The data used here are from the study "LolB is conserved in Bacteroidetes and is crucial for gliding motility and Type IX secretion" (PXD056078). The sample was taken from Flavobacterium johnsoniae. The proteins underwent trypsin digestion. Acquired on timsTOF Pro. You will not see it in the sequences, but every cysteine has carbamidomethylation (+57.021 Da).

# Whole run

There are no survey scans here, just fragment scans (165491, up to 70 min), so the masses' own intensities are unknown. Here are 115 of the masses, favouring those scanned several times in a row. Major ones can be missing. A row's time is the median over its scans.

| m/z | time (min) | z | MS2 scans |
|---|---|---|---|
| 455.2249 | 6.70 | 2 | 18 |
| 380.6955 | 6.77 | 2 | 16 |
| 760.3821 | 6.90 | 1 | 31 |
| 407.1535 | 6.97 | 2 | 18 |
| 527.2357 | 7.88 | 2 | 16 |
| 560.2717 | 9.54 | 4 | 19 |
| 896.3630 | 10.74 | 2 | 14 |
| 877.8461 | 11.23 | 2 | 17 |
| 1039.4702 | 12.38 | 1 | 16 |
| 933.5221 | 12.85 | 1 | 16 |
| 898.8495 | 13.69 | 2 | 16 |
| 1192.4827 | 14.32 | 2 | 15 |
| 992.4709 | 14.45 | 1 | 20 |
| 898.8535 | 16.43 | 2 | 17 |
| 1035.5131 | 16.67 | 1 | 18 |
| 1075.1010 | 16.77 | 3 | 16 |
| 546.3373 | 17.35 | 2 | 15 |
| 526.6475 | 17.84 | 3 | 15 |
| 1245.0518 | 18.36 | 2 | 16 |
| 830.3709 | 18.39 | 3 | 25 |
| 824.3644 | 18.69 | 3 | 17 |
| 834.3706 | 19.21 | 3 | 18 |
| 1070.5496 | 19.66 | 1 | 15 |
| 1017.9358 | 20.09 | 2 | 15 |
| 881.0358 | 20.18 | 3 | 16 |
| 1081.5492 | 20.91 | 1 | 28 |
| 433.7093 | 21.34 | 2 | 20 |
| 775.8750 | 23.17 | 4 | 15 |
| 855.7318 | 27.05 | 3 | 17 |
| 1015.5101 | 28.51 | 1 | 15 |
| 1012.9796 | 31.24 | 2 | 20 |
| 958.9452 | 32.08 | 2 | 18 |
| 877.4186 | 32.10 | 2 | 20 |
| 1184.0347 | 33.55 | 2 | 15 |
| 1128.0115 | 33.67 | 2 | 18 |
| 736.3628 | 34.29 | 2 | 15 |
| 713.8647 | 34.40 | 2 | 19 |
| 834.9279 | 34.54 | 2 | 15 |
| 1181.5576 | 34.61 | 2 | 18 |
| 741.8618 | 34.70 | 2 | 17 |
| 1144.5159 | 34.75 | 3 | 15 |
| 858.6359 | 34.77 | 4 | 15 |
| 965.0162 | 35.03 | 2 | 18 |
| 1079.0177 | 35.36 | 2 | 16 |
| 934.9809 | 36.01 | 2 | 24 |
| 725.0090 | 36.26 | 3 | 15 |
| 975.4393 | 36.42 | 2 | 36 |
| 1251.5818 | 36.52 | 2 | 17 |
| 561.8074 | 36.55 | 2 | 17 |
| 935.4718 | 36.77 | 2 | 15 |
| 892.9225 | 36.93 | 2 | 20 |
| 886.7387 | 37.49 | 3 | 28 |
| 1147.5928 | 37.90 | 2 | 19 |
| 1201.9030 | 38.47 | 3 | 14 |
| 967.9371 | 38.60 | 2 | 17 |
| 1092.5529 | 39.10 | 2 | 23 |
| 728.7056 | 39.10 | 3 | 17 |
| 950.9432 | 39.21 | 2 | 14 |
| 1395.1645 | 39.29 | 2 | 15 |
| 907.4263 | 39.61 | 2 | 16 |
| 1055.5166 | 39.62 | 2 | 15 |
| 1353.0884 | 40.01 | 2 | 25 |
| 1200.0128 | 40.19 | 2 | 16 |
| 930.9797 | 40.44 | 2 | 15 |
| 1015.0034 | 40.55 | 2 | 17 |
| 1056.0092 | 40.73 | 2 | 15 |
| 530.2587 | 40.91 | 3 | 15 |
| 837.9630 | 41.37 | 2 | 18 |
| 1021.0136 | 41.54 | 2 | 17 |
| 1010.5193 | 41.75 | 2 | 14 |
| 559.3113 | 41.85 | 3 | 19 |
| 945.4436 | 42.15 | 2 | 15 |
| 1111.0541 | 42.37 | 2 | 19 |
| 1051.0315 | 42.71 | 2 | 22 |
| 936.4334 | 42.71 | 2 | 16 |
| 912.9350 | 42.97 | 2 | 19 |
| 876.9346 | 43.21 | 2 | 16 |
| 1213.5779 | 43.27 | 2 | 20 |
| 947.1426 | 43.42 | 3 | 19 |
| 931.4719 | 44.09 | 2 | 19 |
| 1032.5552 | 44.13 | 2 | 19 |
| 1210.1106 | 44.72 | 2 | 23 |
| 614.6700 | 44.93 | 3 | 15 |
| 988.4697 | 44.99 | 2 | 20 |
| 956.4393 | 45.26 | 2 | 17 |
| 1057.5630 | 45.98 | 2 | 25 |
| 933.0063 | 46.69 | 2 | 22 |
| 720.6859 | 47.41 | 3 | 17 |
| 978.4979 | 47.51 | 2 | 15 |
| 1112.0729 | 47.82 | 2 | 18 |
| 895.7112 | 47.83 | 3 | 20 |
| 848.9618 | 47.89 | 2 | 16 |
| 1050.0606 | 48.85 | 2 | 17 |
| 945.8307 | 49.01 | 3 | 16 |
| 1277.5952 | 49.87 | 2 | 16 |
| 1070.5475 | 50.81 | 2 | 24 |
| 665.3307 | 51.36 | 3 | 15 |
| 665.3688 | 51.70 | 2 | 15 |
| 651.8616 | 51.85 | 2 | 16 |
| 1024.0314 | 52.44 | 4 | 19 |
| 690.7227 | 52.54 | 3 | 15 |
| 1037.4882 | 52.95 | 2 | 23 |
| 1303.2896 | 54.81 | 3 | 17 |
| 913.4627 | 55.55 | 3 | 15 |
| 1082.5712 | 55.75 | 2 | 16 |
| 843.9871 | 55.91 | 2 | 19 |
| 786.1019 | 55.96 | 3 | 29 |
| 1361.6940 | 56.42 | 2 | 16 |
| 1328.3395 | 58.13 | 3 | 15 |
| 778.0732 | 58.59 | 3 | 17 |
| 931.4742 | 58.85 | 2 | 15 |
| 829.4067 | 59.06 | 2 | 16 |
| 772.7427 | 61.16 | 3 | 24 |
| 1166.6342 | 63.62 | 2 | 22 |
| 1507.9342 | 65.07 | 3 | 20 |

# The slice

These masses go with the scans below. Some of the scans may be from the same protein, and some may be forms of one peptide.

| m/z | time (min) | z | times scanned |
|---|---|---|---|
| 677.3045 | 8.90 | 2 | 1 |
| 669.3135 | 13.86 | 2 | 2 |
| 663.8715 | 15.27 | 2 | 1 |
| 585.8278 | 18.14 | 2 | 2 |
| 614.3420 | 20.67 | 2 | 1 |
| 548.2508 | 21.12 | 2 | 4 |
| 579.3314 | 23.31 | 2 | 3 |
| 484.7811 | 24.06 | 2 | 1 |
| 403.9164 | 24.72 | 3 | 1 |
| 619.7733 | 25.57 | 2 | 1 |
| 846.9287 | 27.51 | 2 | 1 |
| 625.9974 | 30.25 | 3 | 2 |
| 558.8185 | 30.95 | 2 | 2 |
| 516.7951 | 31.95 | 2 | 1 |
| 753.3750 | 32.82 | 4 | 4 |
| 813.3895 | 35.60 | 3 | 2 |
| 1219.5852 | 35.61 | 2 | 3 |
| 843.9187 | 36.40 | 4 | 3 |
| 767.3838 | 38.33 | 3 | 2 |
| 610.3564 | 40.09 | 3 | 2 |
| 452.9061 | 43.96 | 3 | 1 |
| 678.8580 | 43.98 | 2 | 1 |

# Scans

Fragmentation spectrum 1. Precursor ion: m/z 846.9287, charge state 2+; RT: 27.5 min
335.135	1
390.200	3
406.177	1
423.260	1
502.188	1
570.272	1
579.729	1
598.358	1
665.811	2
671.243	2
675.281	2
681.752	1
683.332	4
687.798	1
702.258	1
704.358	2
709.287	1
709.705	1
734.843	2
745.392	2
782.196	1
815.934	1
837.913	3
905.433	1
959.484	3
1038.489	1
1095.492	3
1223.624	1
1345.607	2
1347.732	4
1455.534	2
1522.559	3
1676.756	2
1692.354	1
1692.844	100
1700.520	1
First choice: LLNEKGEFLSGDDGAK (0.60)
Source protein: Phosphomannomutase (Fjoh_4504, A5FBA9), if the peptide is right
Peak assignments: 390.200 = y4 | 1038.489 = y10 | 1095.492 = y11 | 598.358 = b5 | 837.913 = p-H2O++ | 1692.844 = p

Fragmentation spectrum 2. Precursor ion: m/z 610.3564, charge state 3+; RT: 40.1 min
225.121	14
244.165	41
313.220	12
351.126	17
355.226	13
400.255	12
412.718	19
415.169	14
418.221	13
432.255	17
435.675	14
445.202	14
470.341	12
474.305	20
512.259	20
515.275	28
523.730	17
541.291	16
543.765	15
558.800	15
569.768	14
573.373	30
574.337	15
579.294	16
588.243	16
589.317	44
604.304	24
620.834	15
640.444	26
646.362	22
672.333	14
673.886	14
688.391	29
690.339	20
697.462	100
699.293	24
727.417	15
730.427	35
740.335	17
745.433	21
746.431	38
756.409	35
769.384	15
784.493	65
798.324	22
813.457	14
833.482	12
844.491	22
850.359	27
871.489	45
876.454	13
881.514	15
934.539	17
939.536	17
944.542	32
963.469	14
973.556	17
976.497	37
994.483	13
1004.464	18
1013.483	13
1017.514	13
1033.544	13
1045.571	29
First choice: FKVVVDGVNSSGGIIIPK (0.99)
Source protein: Phosphomannomutase (Fjoh_4504, A5FBA9)
Peak assignments: 244.165 = y2 | 470.341 = y4 | 640.444 = y6 | 697.462 = y7 | 784.493 = y8 | 474.305 = b4 | 573.373 = b5 | 688.391 = b6 | 745.433 = b7 | 844.491 = b8 | 1045.571 = b10 | 727.417 = b7-H2O

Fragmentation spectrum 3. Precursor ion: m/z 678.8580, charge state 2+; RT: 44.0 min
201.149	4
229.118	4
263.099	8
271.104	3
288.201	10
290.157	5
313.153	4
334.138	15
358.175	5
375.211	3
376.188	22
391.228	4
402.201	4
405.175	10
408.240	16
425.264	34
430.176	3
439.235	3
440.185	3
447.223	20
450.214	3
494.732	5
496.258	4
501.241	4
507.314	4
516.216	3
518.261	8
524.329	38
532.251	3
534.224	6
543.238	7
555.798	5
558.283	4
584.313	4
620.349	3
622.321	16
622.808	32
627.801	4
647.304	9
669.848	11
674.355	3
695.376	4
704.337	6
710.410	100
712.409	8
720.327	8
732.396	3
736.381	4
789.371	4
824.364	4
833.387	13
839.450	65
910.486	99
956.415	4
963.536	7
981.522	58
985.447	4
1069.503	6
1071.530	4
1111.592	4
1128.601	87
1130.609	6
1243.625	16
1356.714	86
First choice: IDFAAEWVHLR (0.99)
Source protein: Phosphomannomutase (Fjoh_4504, A5FBA9)
Peak assignments: 288.201 = y2 | 425.264 = y3 | 524.329 = y4 | 710.410 = y5 | 839.450 = y6 | 910.486 = y7 | 981.522 = y8 | 1128.601 = y9 | 1243.625 = y10 | 622.321 = y10++ | 229.118 = b2 | 376.188 = b3 | 447.223 = b4 | 518.261 = b5 | 647.304 = b6 | 833.387 = b7 | 1069.503 = b9 | 408.240 = y3-NH3 | 555.798 = y9-H2O++ | 358.175 = b3-H2O | 669.848 = p-H2O++ | 1356.714 = p | 334.138 = internal DFA | 405.175 = internal DFAA

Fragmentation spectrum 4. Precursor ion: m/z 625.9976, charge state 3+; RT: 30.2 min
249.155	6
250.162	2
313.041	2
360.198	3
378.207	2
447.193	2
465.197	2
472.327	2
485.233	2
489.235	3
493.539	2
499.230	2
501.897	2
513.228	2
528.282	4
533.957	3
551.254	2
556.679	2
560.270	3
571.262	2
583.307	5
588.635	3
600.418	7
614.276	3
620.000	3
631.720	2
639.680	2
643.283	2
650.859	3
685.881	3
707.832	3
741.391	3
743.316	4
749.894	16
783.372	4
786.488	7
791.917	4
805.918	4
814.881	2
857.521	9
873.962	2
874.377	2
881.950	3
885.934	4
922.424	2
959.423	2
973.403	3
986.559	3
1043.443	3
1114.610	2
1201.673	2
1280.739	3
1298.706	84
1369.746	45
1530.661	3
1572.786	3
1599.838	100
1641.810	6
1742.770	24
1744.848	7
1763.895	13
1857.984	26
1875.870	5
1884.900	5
First choice: IYTEAPSQEAADKLALR (0.99)
Source protein: Phosphomannomutase (Fjoh_4504, A5FBA9)
Peak assignments: 472.327 = y4 | 600.418 = y5 | 786.488 = y7 | 857.521 = y8 | 986.559 = y9 | 1114.610 = y10 | 1201.673 = y11 | 1298.706 = y12 | 1369.746 = y13 | 749.894 = y14++ | 1599.838 = y15 | 881.950 = y16++ | 378.207 = b3 | 741.391 = y14-NH3++ | 791.917 = y15-NH3++ | 360.198 = b3-H2O | 489.235 = b4-H2O | 560.270 = b5-H2O | 249.155 = a2 | 620.000 = p-H2O+++ | 465.197 = internal YTEA | 513.228 = internal PSQEA

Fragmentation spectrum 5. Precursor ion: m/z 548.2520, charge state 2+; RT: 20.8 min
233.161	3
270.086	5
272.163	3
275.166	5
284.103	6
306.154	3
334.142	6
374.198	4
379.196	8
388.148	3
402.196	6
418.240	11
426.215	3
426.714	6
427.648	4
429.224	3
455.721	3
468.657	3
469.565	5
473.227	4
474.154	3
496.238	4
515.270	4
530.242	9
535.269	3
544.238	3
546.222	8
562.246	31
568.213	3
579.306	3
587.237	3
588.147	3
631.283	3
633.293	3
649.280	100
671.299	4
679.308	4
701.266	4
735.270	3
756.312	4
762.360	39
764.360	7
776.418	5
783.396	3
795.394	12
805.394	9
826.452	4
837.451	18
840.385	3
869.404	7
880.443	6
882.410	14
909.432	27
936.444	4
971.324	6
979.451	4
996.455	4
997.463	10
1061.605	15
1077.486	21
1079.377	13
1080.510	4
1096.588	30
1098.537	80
First choice: GEFLSGDDGAK (0.99)
Source protein: Phosphomannomutase (Fjoh_4504, A5FBA9)
Peak assignments: 275.166 = y3 | 562.246 = y6 | 649.280 = y7 | 762.360 = y8 | 909.432 = y9 | 334.142 = b3 | 544.238 = y6-H2O

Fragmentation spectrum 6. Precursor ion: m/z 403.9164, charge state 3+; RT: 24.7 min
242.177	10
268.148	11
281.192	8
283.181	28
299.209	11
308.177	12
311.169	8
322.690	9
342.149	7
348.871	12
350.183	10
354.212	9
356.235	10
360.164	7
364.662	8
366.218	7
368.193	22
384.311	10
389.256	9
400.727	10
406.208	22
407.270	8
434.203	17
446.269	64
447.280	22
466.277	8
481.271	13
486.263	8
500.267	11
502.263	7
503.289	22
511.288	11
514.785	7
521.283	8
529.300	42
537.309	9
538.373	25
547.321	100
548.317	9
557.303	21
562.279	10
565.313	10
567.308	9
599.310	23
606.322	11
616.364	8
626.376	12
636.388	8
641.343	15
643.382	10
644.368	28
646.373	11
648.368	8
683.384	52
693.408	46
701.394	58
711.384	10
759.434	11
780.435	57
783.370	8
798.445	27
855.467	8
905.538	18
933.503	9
First choice: IKGIPGPTGTIR (0.99)
Source protein: GldM (gldM, Q5EGM3)
Peak assignments: 389.256 = y3 | 446.269 = y4 | 547.321 = y5 | 644.368 = y6 | 322.690 = y6++ | 701.394 = y7 | 798.445 = y8 | 366.218 = y11+++ | 299.209 = b3 | 529.300 = y5-H2O | 683.384 = y7-H2O | 780.435 = y8-H2O | 281.192 = b3-H2O

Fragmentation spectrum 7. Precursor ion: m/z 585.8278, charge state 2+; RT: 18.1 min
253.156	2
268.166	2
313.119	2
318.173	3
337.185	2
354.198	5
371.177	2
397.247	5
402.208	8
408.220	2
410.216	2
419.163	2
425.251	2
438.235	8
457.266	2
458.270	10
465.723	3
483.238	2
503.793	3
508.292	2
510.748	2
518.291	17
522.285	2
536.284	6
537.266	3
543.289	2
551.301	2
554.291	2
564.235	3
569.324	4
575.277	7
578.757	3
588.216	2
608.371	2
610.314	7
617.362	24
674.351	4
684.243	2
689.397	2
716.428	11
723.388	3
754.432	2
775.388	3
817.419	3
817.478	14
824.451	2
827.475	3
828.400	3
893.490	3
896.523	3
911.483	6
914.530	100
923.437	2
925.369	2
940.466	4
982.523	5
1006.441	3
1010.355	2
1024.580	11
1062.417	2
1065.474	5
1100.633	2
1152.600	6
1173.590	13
First choice: AGQPTVVVTGNK (0.99)
Source protein: GldM (gldM, Q5EGM3)
Peak assignments: 318.173 = y3 | 518.291 = y5 | 617.362 = y6 | 716.428 = y7 | 817.478 = y8 | 914.530 = y9 | 554.291 = b6 | 896.523 = y9-H2O | 1024.580 = y10-H2O | 536.284 = b6-H2O | 537.266 = b6-NH3

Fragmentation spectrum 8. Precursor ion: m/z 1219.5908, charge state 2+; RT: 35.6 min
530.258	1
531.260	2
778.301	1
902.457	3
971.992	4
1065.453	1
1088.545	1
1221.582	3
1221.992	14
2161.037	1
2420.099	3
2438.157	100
First choice: YNMSPGQGTEATISVTGTLPNGDK (0.60)
Source protein: GldM (gldM, Q5EGM3), if the peptide is right
Peak assignments: 530.258 = y5 | 902.457 = y9 | 1088.545 = y11 | 971.992 = y20++ | 2161.037 = y22 | 2438.157 = p

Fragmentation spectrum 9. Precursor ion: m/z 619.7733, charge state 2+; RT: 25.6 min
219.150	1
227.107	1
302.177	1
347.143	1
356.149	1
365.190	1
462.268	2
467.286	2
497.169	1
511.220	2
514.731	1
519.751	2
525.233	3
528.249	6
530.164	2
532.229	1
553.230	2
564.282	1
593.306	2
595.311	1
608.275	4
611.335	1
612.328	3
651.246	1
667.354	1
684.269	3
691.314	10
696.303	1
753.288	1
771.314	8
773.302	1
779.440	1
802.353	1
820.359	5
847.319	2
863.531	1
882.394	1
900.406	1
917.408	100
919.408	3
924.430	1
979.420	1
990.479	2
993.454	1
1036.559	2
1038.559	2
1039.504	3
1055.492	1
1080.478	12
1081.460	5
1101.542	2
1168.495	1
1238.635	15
First choice: ASYPEYYMSK (0.99)
Source protein: Phosphomannomutase (Fjoh_4504, A5FBA9)
Peak assignments: 365.190 = y3 | 528.249 = y4 | 691.314 = y5 | 820.359 = y6 | 917.408 = y7 | 1080.478 = y8 | 511.220 = y4-NH3 | 802.353 = y6-H2O | 532.229 = y8-NH3++ | 553.230 = internal YPEY | 684.269 = internal PEYYM

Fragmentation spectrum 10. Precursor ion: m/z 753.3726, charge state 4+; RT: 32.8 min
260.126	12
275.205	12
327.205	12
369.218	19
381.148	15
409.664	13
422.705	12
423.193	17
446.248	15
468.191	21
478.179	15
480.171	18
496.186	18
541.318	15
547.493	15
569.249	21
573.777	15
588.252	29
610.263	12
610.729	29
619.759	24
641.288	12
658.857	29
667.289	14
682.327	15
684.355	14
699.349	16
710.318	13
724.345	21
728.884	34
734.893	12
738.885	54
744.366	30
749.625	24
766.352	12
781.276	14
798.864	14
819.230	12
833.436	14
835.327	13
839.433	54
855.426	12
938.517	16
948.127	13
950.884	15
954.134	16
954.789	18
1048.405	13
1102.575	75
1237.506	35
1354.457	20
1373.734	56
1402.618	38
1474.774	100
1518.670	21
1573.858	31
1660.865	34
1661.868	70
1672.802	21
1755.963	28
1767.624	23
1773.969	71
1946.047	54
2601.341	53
First choice: YNMSPGQGTEATISVTGTLPN[Deamidated]GDKVTDKK (0.70)
Source protein: GldM (gldM, Q5EGM3), if the peptide is right
Peak assignments: 275.205 = y2 | 1102.575 = y10 | 658.857 = y12++ | 1373.734 = y13 | 1474.774 = y14 | 1573.858 = y15 | 1660.865 = y16 | 1773.969 = y17 | 1946.047 = y19 | 496.186 = b4 | 835.327 = b8 | 1237.506 = b12 | 728.884 = y14-H2O++ | 1755.963 = y17-H2O | 478.179 = b4-H2O | 1048.405 = b10-NH3 | 1518.670 = b15-H2O | 468.191 = a4 | 260.126 = internal TGT

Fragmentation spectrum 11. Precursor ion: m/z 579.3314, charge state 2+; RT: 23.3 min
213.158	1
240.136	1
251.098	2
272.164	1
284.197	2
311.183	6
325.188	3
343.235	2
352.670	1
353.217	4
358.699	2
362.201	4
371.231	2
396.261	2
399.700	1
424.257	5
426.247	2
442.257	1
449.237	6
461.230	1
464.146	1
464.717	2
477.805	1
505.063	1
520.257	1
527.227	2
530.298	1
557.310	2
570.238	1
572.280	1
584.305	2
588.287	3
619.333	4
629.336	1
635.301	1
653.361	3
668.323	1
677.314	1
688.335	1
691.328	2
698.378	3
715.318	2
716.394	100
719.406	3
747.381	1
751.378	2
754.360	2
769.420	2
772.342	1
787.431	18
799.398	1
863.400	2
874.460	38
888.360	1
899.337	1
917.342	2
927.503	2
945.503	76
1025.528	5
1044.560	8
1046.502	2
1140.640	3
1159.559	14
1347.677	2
First choice: IVASAPGLSSAGK (0.99)
Source protein: GldM (gldM, Q5EGM3)
Peak assignments: 362.201 = y4 | 449.237 = y5 | 619.333 = y7 | 716.394 = y8 | 358.699 = y8++ | 787.431 = y9 | 874.460 = y10 | 945.503 = y11 | 1044.560 = y12 | 213.158 = b2 | 284.197 = b3 | 371.231 = b4 | 698.378 = y8-H2O | 769.420 = y9-H2O | 927.503 = y11-H2O | 353.217 = b4-H2O | 424.257 = b5-H2O | 343.235 = a4

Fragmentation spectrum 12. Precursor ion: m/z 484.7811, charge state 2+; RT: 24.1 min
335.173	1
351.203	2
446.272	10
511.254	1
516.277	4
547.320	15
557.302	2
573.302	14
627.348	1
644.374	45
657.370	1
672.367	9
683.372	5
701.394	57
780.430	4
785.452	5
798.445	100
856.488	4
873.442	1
Compared with scan 6, the neutral mass is about 241.18 Da lighter. Shared peaks include that scan's y4, y5, y6, y7 and y8.
First choice: GIPGPTGTIR (0.99)
Source protein: GldM (gldM, Q5EGM3)
Peak assignments: 446.272 = y4 | 547.320 = y5 | 644.374 = y6 | 701.394 = y7 | 351.203 = y7++ | 798.445 = y8 | 627.348 = y6-NH3 | 780.430 = y8-H2O | 511.254 = internal PGPTGT
Probable co-eluting peptide: IAIVGPSGAGK/2 at m/z 485.29, with 516.277 = y6 | 573.302 = y7 | 672.367 = y8 | 785.452 = y9 | 856.488 = y10

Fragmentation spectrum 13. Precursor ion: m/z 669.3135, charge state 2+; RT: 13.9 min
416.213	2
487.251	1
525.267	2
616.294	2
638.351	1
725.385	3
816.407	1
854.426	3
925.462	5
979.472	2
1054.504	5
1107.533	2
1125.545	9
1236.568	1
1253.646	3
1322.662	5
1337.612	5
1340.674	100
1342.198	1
First choice: TPGNTVSNMSSSR (0.60)
Source protein: Phosphomannomutase (Fjoh_4504, A5FBA9), if the peptide is right
Peak assignments: 1236.568 = y12 | 1337.612 = p

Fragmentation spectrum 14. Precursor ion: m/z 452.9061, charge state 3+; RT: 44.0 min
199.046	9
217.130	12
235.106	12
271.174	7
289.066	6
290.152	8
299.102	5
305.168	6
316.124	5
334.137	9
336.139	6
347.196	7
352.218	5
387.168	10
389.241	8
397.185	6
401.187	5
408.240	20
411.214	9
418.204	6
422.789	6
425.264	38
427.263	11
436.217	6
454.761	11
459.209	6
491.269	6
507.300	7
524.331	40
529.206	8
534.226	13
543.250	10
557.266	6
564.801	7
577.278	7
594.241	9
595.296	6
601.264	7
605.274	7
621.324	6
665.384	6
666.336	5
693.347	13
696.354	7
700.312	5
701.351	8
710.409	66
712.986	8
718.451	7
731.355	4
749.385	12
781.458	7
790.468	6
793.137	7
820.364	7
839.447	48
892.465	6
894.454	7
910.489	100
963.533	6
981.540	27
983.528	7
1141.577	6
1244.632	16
The same neutral mass as scan 3, at another charge and at about the same time. The peaks in common include that scan's y3, y4, y5, y6, y7 and y8.
First choice: IDFAAEWVHLR (0.99)
Source protein: Phosphomannomutase (Fjoh_4504, A5FBA9)
Peak assignments: 425.264 = y3 | 524.331 = y4 | 710.409 = y5 | 839.447 = y6 | 910.489 = y7 | 981.540 = y8 | 491.269 = y8++ | 564.801 = y9++ | 271.174 = y2-NH3 | 408.240 = y3-NH3 | 507.300 = y4-NH3 | 347.196 = y5-NH3++ | 892.465 = y7-H2O | 963.533 = y8-H2O | 290.152 = internal FAA | 334.137 = internal DFA | 387.168 = internal AEW

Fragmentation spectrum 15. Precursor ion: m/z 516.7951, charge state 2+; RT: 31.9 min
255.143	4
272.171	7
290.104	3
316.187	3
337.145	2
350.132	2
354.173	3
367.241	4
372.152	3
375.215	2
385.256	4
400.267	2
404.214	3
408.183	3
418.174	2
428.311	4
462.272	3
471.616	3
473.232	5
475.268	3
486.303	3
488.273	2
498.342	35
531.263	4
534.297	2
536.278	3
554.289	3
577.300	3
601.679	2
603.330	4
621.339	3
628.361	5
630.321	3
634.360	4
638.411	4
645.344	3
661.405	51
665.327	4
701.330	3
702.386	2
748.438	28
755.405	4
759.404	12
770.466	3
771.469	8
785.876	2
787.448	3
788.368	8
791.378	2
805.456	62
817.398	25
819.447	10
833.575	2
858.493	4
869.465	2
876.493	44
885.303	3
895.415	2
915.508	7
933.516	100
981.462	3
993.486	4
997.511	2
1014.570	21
First choice: VGAGSYLLPR (0.99)
Source protein: GldM (gldM, Q5EGM3)
Peak assignments: 272.171 = y2 | 385.256 = y3 | 498.342 = y4 | 661.405 = y5 | 748.438 = y6 | 805.456 = y7 | 876.493 = y8 | 933.516 = y9 | 255.143 = y2-NH3 | 787.448 = y7-H2O | 858.493 = y8-H2O | 915.508 = y9-H2O | 354.173 = b5-H2O | 630.321 = b7-H2O

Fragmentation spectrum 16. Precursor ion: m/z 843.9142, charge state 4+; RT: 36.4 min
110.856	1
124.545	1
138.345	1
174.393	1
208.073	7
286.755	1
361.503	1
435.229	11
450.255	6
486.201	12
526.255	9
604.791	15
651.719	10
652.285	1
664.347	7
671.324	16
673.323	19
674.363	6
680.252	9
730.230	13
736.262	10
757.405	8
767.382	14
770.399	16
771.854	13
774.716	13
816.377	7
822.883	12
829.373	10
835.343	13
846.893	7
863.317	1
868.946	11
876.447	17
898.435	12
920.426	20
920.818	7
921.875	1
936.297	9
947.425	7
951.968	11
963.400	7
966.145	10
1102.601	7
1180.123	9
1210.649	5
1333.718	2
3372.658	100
First choice: unassigned

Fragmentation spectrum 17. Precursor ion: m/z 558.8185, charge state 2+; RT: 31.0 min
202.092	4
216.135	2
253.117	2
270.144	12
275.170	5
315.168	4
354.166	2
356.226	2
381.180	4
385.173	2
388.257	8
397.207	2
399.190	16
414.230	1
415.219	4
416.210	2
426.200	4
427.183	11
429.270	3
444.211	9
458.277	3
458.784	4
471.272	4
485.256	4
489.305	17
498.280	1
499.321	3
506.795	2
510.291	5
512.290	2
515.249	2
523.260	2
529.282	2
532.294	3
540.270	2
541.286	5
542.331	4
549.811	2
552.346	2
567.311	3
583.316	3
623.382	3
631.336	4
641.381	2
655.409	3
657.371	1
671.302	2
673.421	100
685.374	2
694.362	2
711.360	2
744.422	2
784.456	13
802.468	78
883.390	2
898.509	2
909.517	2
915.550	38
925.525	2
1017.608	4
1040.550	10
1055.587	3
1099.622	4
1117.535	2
First choice: SNLEIATIGAK (0.99)
Source protein: GldM (gldM, Q5EGM3)
Peak assignments: 275.170 = y3 | 388.257 = y4 | 489.305 = y5 | 673.421 = y7 | 802.468 = y8 | 915.550 = y9 | 458.277 = y9++ | 315.168 = b3 | 444.211 = b4 | 542.331 = y6-H2O | 655.409 = y7-H2O | 784.456 = y8-H2O | 898.509 = y9-NH3 | 506.795 = y10-NH3++ | 426.200 = b4-H2O | 427.183 = b4-NH3 | 540.270 = b5-NH3 | 711.360 = b7-H2O | 549.811 = p-H2O++ | 415.219 = internal EIAT

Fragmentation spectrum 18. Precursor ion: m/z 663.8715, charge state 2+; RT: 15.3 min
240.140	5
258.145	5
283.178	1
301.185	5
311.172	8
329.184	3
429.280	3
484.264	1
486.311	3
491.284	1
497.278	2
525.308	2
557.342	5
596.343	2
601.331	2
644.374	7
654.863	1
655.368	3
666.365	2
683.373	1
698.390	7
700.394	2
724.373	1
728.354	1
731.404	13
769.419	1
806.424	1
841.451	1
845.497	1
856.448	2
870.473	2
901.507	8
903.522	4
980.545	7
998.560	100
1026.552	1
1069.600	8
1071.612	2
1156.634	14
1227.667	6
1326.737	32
First choice: VASAPGLSSAGKPGK (0.99)
Source protein: GldM (gldM, Q5EGM3)
Peak assignments: 301.185 = y3 | 429.280 = y4 | 486.311 = y5 | 557.342 = y6 | 644.374 = y7 | 731.404 = y8 | 901.507 = y10 | 998.560 = y11 | 1069.600 = y12 | 1156.634 = y13 | 1227.667 = y14 | 258.145 = b3 | 329.184 = b4 | 596.343 = b7 | 683.373 = b8 | 841.451 = b10 | 1026.552 = b12 | 283.178 = y3-H2O | 980.545 = y11-H2O | 311.172 = b4-H2O | 654.863 = p-H2O++ | 655.368 = p-NH3++ | 1326.737 = p

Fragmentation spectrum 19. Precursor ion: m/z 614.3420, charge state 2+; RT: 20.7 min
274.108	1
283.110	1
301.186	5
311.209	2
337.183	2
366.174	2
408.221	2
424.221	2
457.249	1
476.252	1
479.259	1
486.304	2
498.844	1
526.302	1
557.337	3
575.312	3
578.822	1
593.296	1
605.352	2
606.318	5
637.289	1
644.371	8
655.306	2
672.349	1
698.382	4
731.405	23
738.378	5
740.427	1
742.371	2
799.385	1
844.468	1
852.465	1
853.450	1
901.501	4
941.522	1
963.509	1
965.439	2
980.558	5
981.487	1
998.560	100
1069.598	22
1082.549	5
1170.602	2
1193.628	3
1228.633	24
Relative to scan 18, the neutral mass is about 99.06 Da lighter. The peaks in common include scan 18's y3, y5, y6, y7, y8, y10, y11 and y12.
First choice: ASAPGLSSAGKPGK (0.99)
Source protein: GldM (gldM, Q5EGM3)
Peak assignments: 301.186 = y3 | 486.304 = y5 | 557.337 = y6 | 644.371 = y7 | 731.405 = y8 | 901.501 = y10 | 998.560 = y11 | 1069.598 = y12 | 578.822 = y13++ | 742.371 = b9 | 799.385 = b10 | 980.558 = y11-H2O | 526.302 = y12-H2O++ | 366.174 = b5-H2O | 479.259 = b6-H2O

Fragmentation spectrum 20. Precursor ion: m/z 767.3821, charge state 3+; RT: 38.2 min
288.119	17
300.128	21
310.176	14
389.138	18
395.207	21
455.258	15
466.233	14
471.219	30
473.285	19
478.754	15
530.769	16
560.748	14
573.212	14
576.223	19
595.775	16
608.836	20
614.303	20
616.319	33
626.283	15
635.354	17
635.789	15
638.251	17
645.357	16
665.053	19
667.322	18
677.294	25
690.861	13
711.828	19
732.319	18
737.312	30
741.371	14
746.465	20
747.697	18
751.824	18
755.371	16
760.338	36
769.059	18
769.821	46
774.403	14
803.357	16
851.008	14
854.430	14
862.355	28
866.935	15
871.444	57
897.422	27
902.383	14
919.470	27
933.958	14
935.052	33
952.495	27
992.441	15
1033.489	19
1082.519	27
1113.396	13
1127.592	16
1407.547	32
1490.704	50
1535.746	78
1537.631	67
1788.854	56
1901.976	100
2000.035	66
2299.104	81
First choice: NNAVIGGEGNGGIIYPELHYGR (0.90)
Source protein: Phosphomannomutase (Fjoh_4504, A5FBA9)
Peak assignments: 395.207 = y3 | 645.357 = y5 | 774.403 = y6 | 871.444 = y7 | 1788.854 = y17 | 1901.976 = y18 | 300.128 = b3 | 755.371 = b8 | 854.430 = y7-NH3

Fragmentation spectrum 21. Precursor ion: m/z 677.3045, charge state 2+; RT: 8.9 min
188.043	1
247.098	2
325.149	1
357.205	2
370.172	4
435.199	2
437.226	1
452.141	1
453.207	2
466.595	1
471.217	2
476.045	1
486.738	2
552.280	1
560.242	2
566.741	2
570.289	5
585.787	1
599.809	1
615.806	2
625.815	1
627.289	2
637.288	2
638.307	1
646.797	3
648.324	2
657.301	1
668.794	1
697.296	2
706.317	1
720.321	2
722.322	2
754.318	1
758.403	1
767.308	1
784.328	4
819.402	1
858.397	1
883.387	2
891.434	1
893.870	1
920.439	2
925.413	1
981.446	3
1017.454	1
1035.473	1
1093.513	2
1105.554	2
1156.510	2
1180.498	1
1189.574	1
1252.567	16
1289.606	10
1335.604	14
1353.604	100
First choice: TPGNTVSNM[Oxidation]SSSR (0.90)
Source protein: Phosphomannomutase (Fjoh_4504, A5FBA9)
Peak assignments: 697.296 = y6 | 784.328 = y7 | 883.387 = y8 | 1252.567 = y12 | 370.172 = b4 | 471.217 = b5 | 570.289 = b6 | 767.308 = y7-NH3 | 819.402 = y8-CH4SO | 920.439 = y9-CH4SO | 453.207 = b5-H2O | 552.280 = b6-H2O | 668.794 = p-NH3++ | 1353.604 = p

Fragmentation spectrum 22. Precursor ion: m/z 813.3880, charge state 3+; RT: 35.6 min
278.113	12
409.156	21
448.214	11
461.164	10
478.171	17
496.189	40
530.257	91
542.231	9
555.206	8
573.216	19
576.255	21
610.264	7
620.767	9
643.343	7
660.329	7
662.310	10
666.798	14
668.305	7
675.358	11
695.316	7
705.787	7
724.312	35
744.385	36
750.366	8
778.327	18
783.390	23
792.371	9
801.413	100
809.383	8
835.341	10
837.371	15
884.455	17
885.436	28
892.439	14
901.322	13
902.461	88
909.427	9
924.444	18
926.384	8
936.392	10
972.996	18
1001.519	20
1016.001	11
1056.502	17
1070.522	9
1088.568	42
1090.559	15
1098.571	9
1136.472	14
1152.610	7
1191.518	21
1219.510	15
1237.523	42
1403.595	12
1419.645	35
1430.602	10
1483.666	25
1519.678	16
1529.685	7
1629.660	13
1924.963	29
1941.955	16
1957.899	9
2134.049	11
First choice: YNMSPGQGTEATISVTGTLPNGDK (0.99)
Source protein: GldM (gldM, Q5EGM3)
Peak assignments: 530.257 = y5 | 643.343 = y6 | 744.385 = y7 | 801.413 = y8 | 902.461 = y9 | 1001.519 = y10 | 1088.568 = y11 | 278.113 = b2 | 409.156 = b3 | 496.189 = b4 | 778.327 = b7 | 835.341 = b8 | 936.392 = b9 | 1136.472 = b11 | 1237.523 = b12 | 783.390 = y8-H2O | 884.455 = y9-H2O | 885.436 = y9-NH3 | 1924.963 = y20-H2O | 478.171 = b4-H2O | 1219.510 = b12-H2O | 1419.645 = b14-H2O | 1519.678 = b15-NH3

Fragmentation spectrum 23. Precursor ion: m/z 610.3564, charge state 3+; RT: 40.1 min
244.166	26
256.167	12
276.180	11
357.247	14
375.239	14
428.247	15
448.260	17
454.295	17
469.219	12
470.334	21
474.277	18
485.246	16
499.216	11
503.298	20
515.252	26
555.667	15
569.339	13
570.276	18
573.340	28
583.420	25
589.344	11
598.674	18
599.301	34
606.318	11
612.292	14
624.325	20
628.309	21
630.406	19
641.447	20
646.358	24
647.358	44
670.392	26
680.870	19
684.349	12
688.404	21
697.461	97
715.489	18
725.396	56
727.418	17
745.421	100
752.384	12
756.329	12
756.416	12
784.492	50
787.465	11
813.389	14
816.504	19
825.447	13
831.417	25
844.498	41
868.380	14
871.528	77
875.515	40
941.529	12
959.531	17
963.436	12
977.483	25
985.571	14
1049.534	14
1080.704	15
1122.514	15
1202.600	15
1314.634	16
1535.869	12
The same precursor as scan 2 and at about the same time. The peaks in common include that scan's b6, b7, b8, y2, y4, y7 and y8.
First choice: FKVVVDGVNSSGGIIIPK (0.99)
Source protein: Phosphomannomutase (Fjoh_4504, A5FBA9)
Peak assignments: 244.166 = y2 | 357.247 = y3 | 470.334 = y4 | 583.420 = y5 | 697.461 = y7 | 784.492 = y8 | 871.528 = y9 | 985.571 = y10 | 375.239 = b3 | 688.404 = b6 | 745.421 = b7 | 844.498 = b8 | 1535.869 = y16-H2O | 670.392 = b6-H2O | 727.418 = b7-H2O | 816.504 = a8

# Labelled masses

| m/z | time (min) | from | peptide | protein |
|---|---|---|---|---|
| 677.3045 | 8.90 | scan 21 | TPGNTVSNM[Oxidation]SSSR | Phosphomannomutase (A5FBA9) |
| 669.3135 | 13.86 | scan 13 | TPGNTVSNMSSSR (uncertain) | Phosphomannomutase (A5FBA9), if the peptide is right |
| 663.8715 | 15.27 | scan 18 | VASAPGLSSAGKPGK | gldM |
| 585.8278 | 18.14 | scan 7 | AGQPTVVVTGNK | gldM |
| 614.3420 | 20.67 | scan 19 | ASAPGLSSAGKPGK | gldM |
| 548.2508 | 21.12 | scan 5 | GEFLSGDDGAK | Phosphomannomutase (A5FBA9) |
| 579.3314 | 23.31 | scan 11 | IVASAPGLSSAGK | gldM |
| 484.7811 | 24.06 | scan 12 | GIPGPTGTIR | gldM |
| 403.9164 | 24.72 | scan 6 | IKGIPGPTGTIR | gldM |
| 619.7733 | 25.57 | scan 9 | ASYPEYYMSK | Phosphomannomutase (A5FBA9) |
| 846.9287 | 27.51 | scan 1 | LLNEKGEFLSGDDGAK (uncertain) | Phosphomannomutase (A5FBA9), if the peptide is right |
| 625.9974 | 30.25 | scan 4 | IYTEAPSQEAADKLALR | Phosphomannomutase (A5FBA9) |
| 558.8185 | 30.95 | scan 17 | SNLEIATIGAK | gldM |
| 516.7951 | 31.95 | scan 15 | VGAGSYLLPR | gldM |
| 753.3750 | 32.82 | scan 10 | YNMSPGQGTEATISVTGTLPN[Deamidated]GDKVTDKK (uncertain) | gldM, if the peptide is right |
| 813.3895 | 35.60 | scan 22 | YNMSPGQGTEATISVTGTLPNGDK | gldM |
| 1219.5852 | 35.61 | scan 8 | YNMSPGQGTEATISVTGTLPNGDK (uncertain) | gldM, if the peptide is right |
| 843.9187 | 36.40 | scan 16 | no label | - |
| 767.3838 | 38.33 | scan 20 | NNAVIGGEGNGGIIYPELHYGR | Phosphomannomutase (A5FBA9) |
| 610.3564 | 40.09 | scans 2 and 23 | FKVVVDGVNSSGGIIIPK | Phosphomannomutase (A5FBA9) |
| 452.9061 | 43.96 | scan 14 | IDFAAEWVHLR | Phosphomannomutase (A5FBA9) |
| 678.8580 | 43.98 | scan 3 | IDFAAEWVHLR | Phosphomannomutase (A5FBA9) |

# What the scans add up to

- Scans 2, 3, 4, 5, 9, 14, 20, 21 and 23: 7 peptides of Phosphomannomutase (Fjoh_4504, A5FBA9). These scans cover residues 122-132, 183-200, 283-295, 325-346, 371-380, 415-425 and 435-451 of its 462 residues. Scans 1 and 13 may belong here too.
- Scans 6, 7, 11, 12, 15, 17, 18, 19 and 22: 9 peptides of GldM (gldM, Q5EGM3). These scans cover residues 356-395, 404-415, 426-436, 456-467 and 495-504 of its 513 residues. Scans 8 and 10 may belong here too.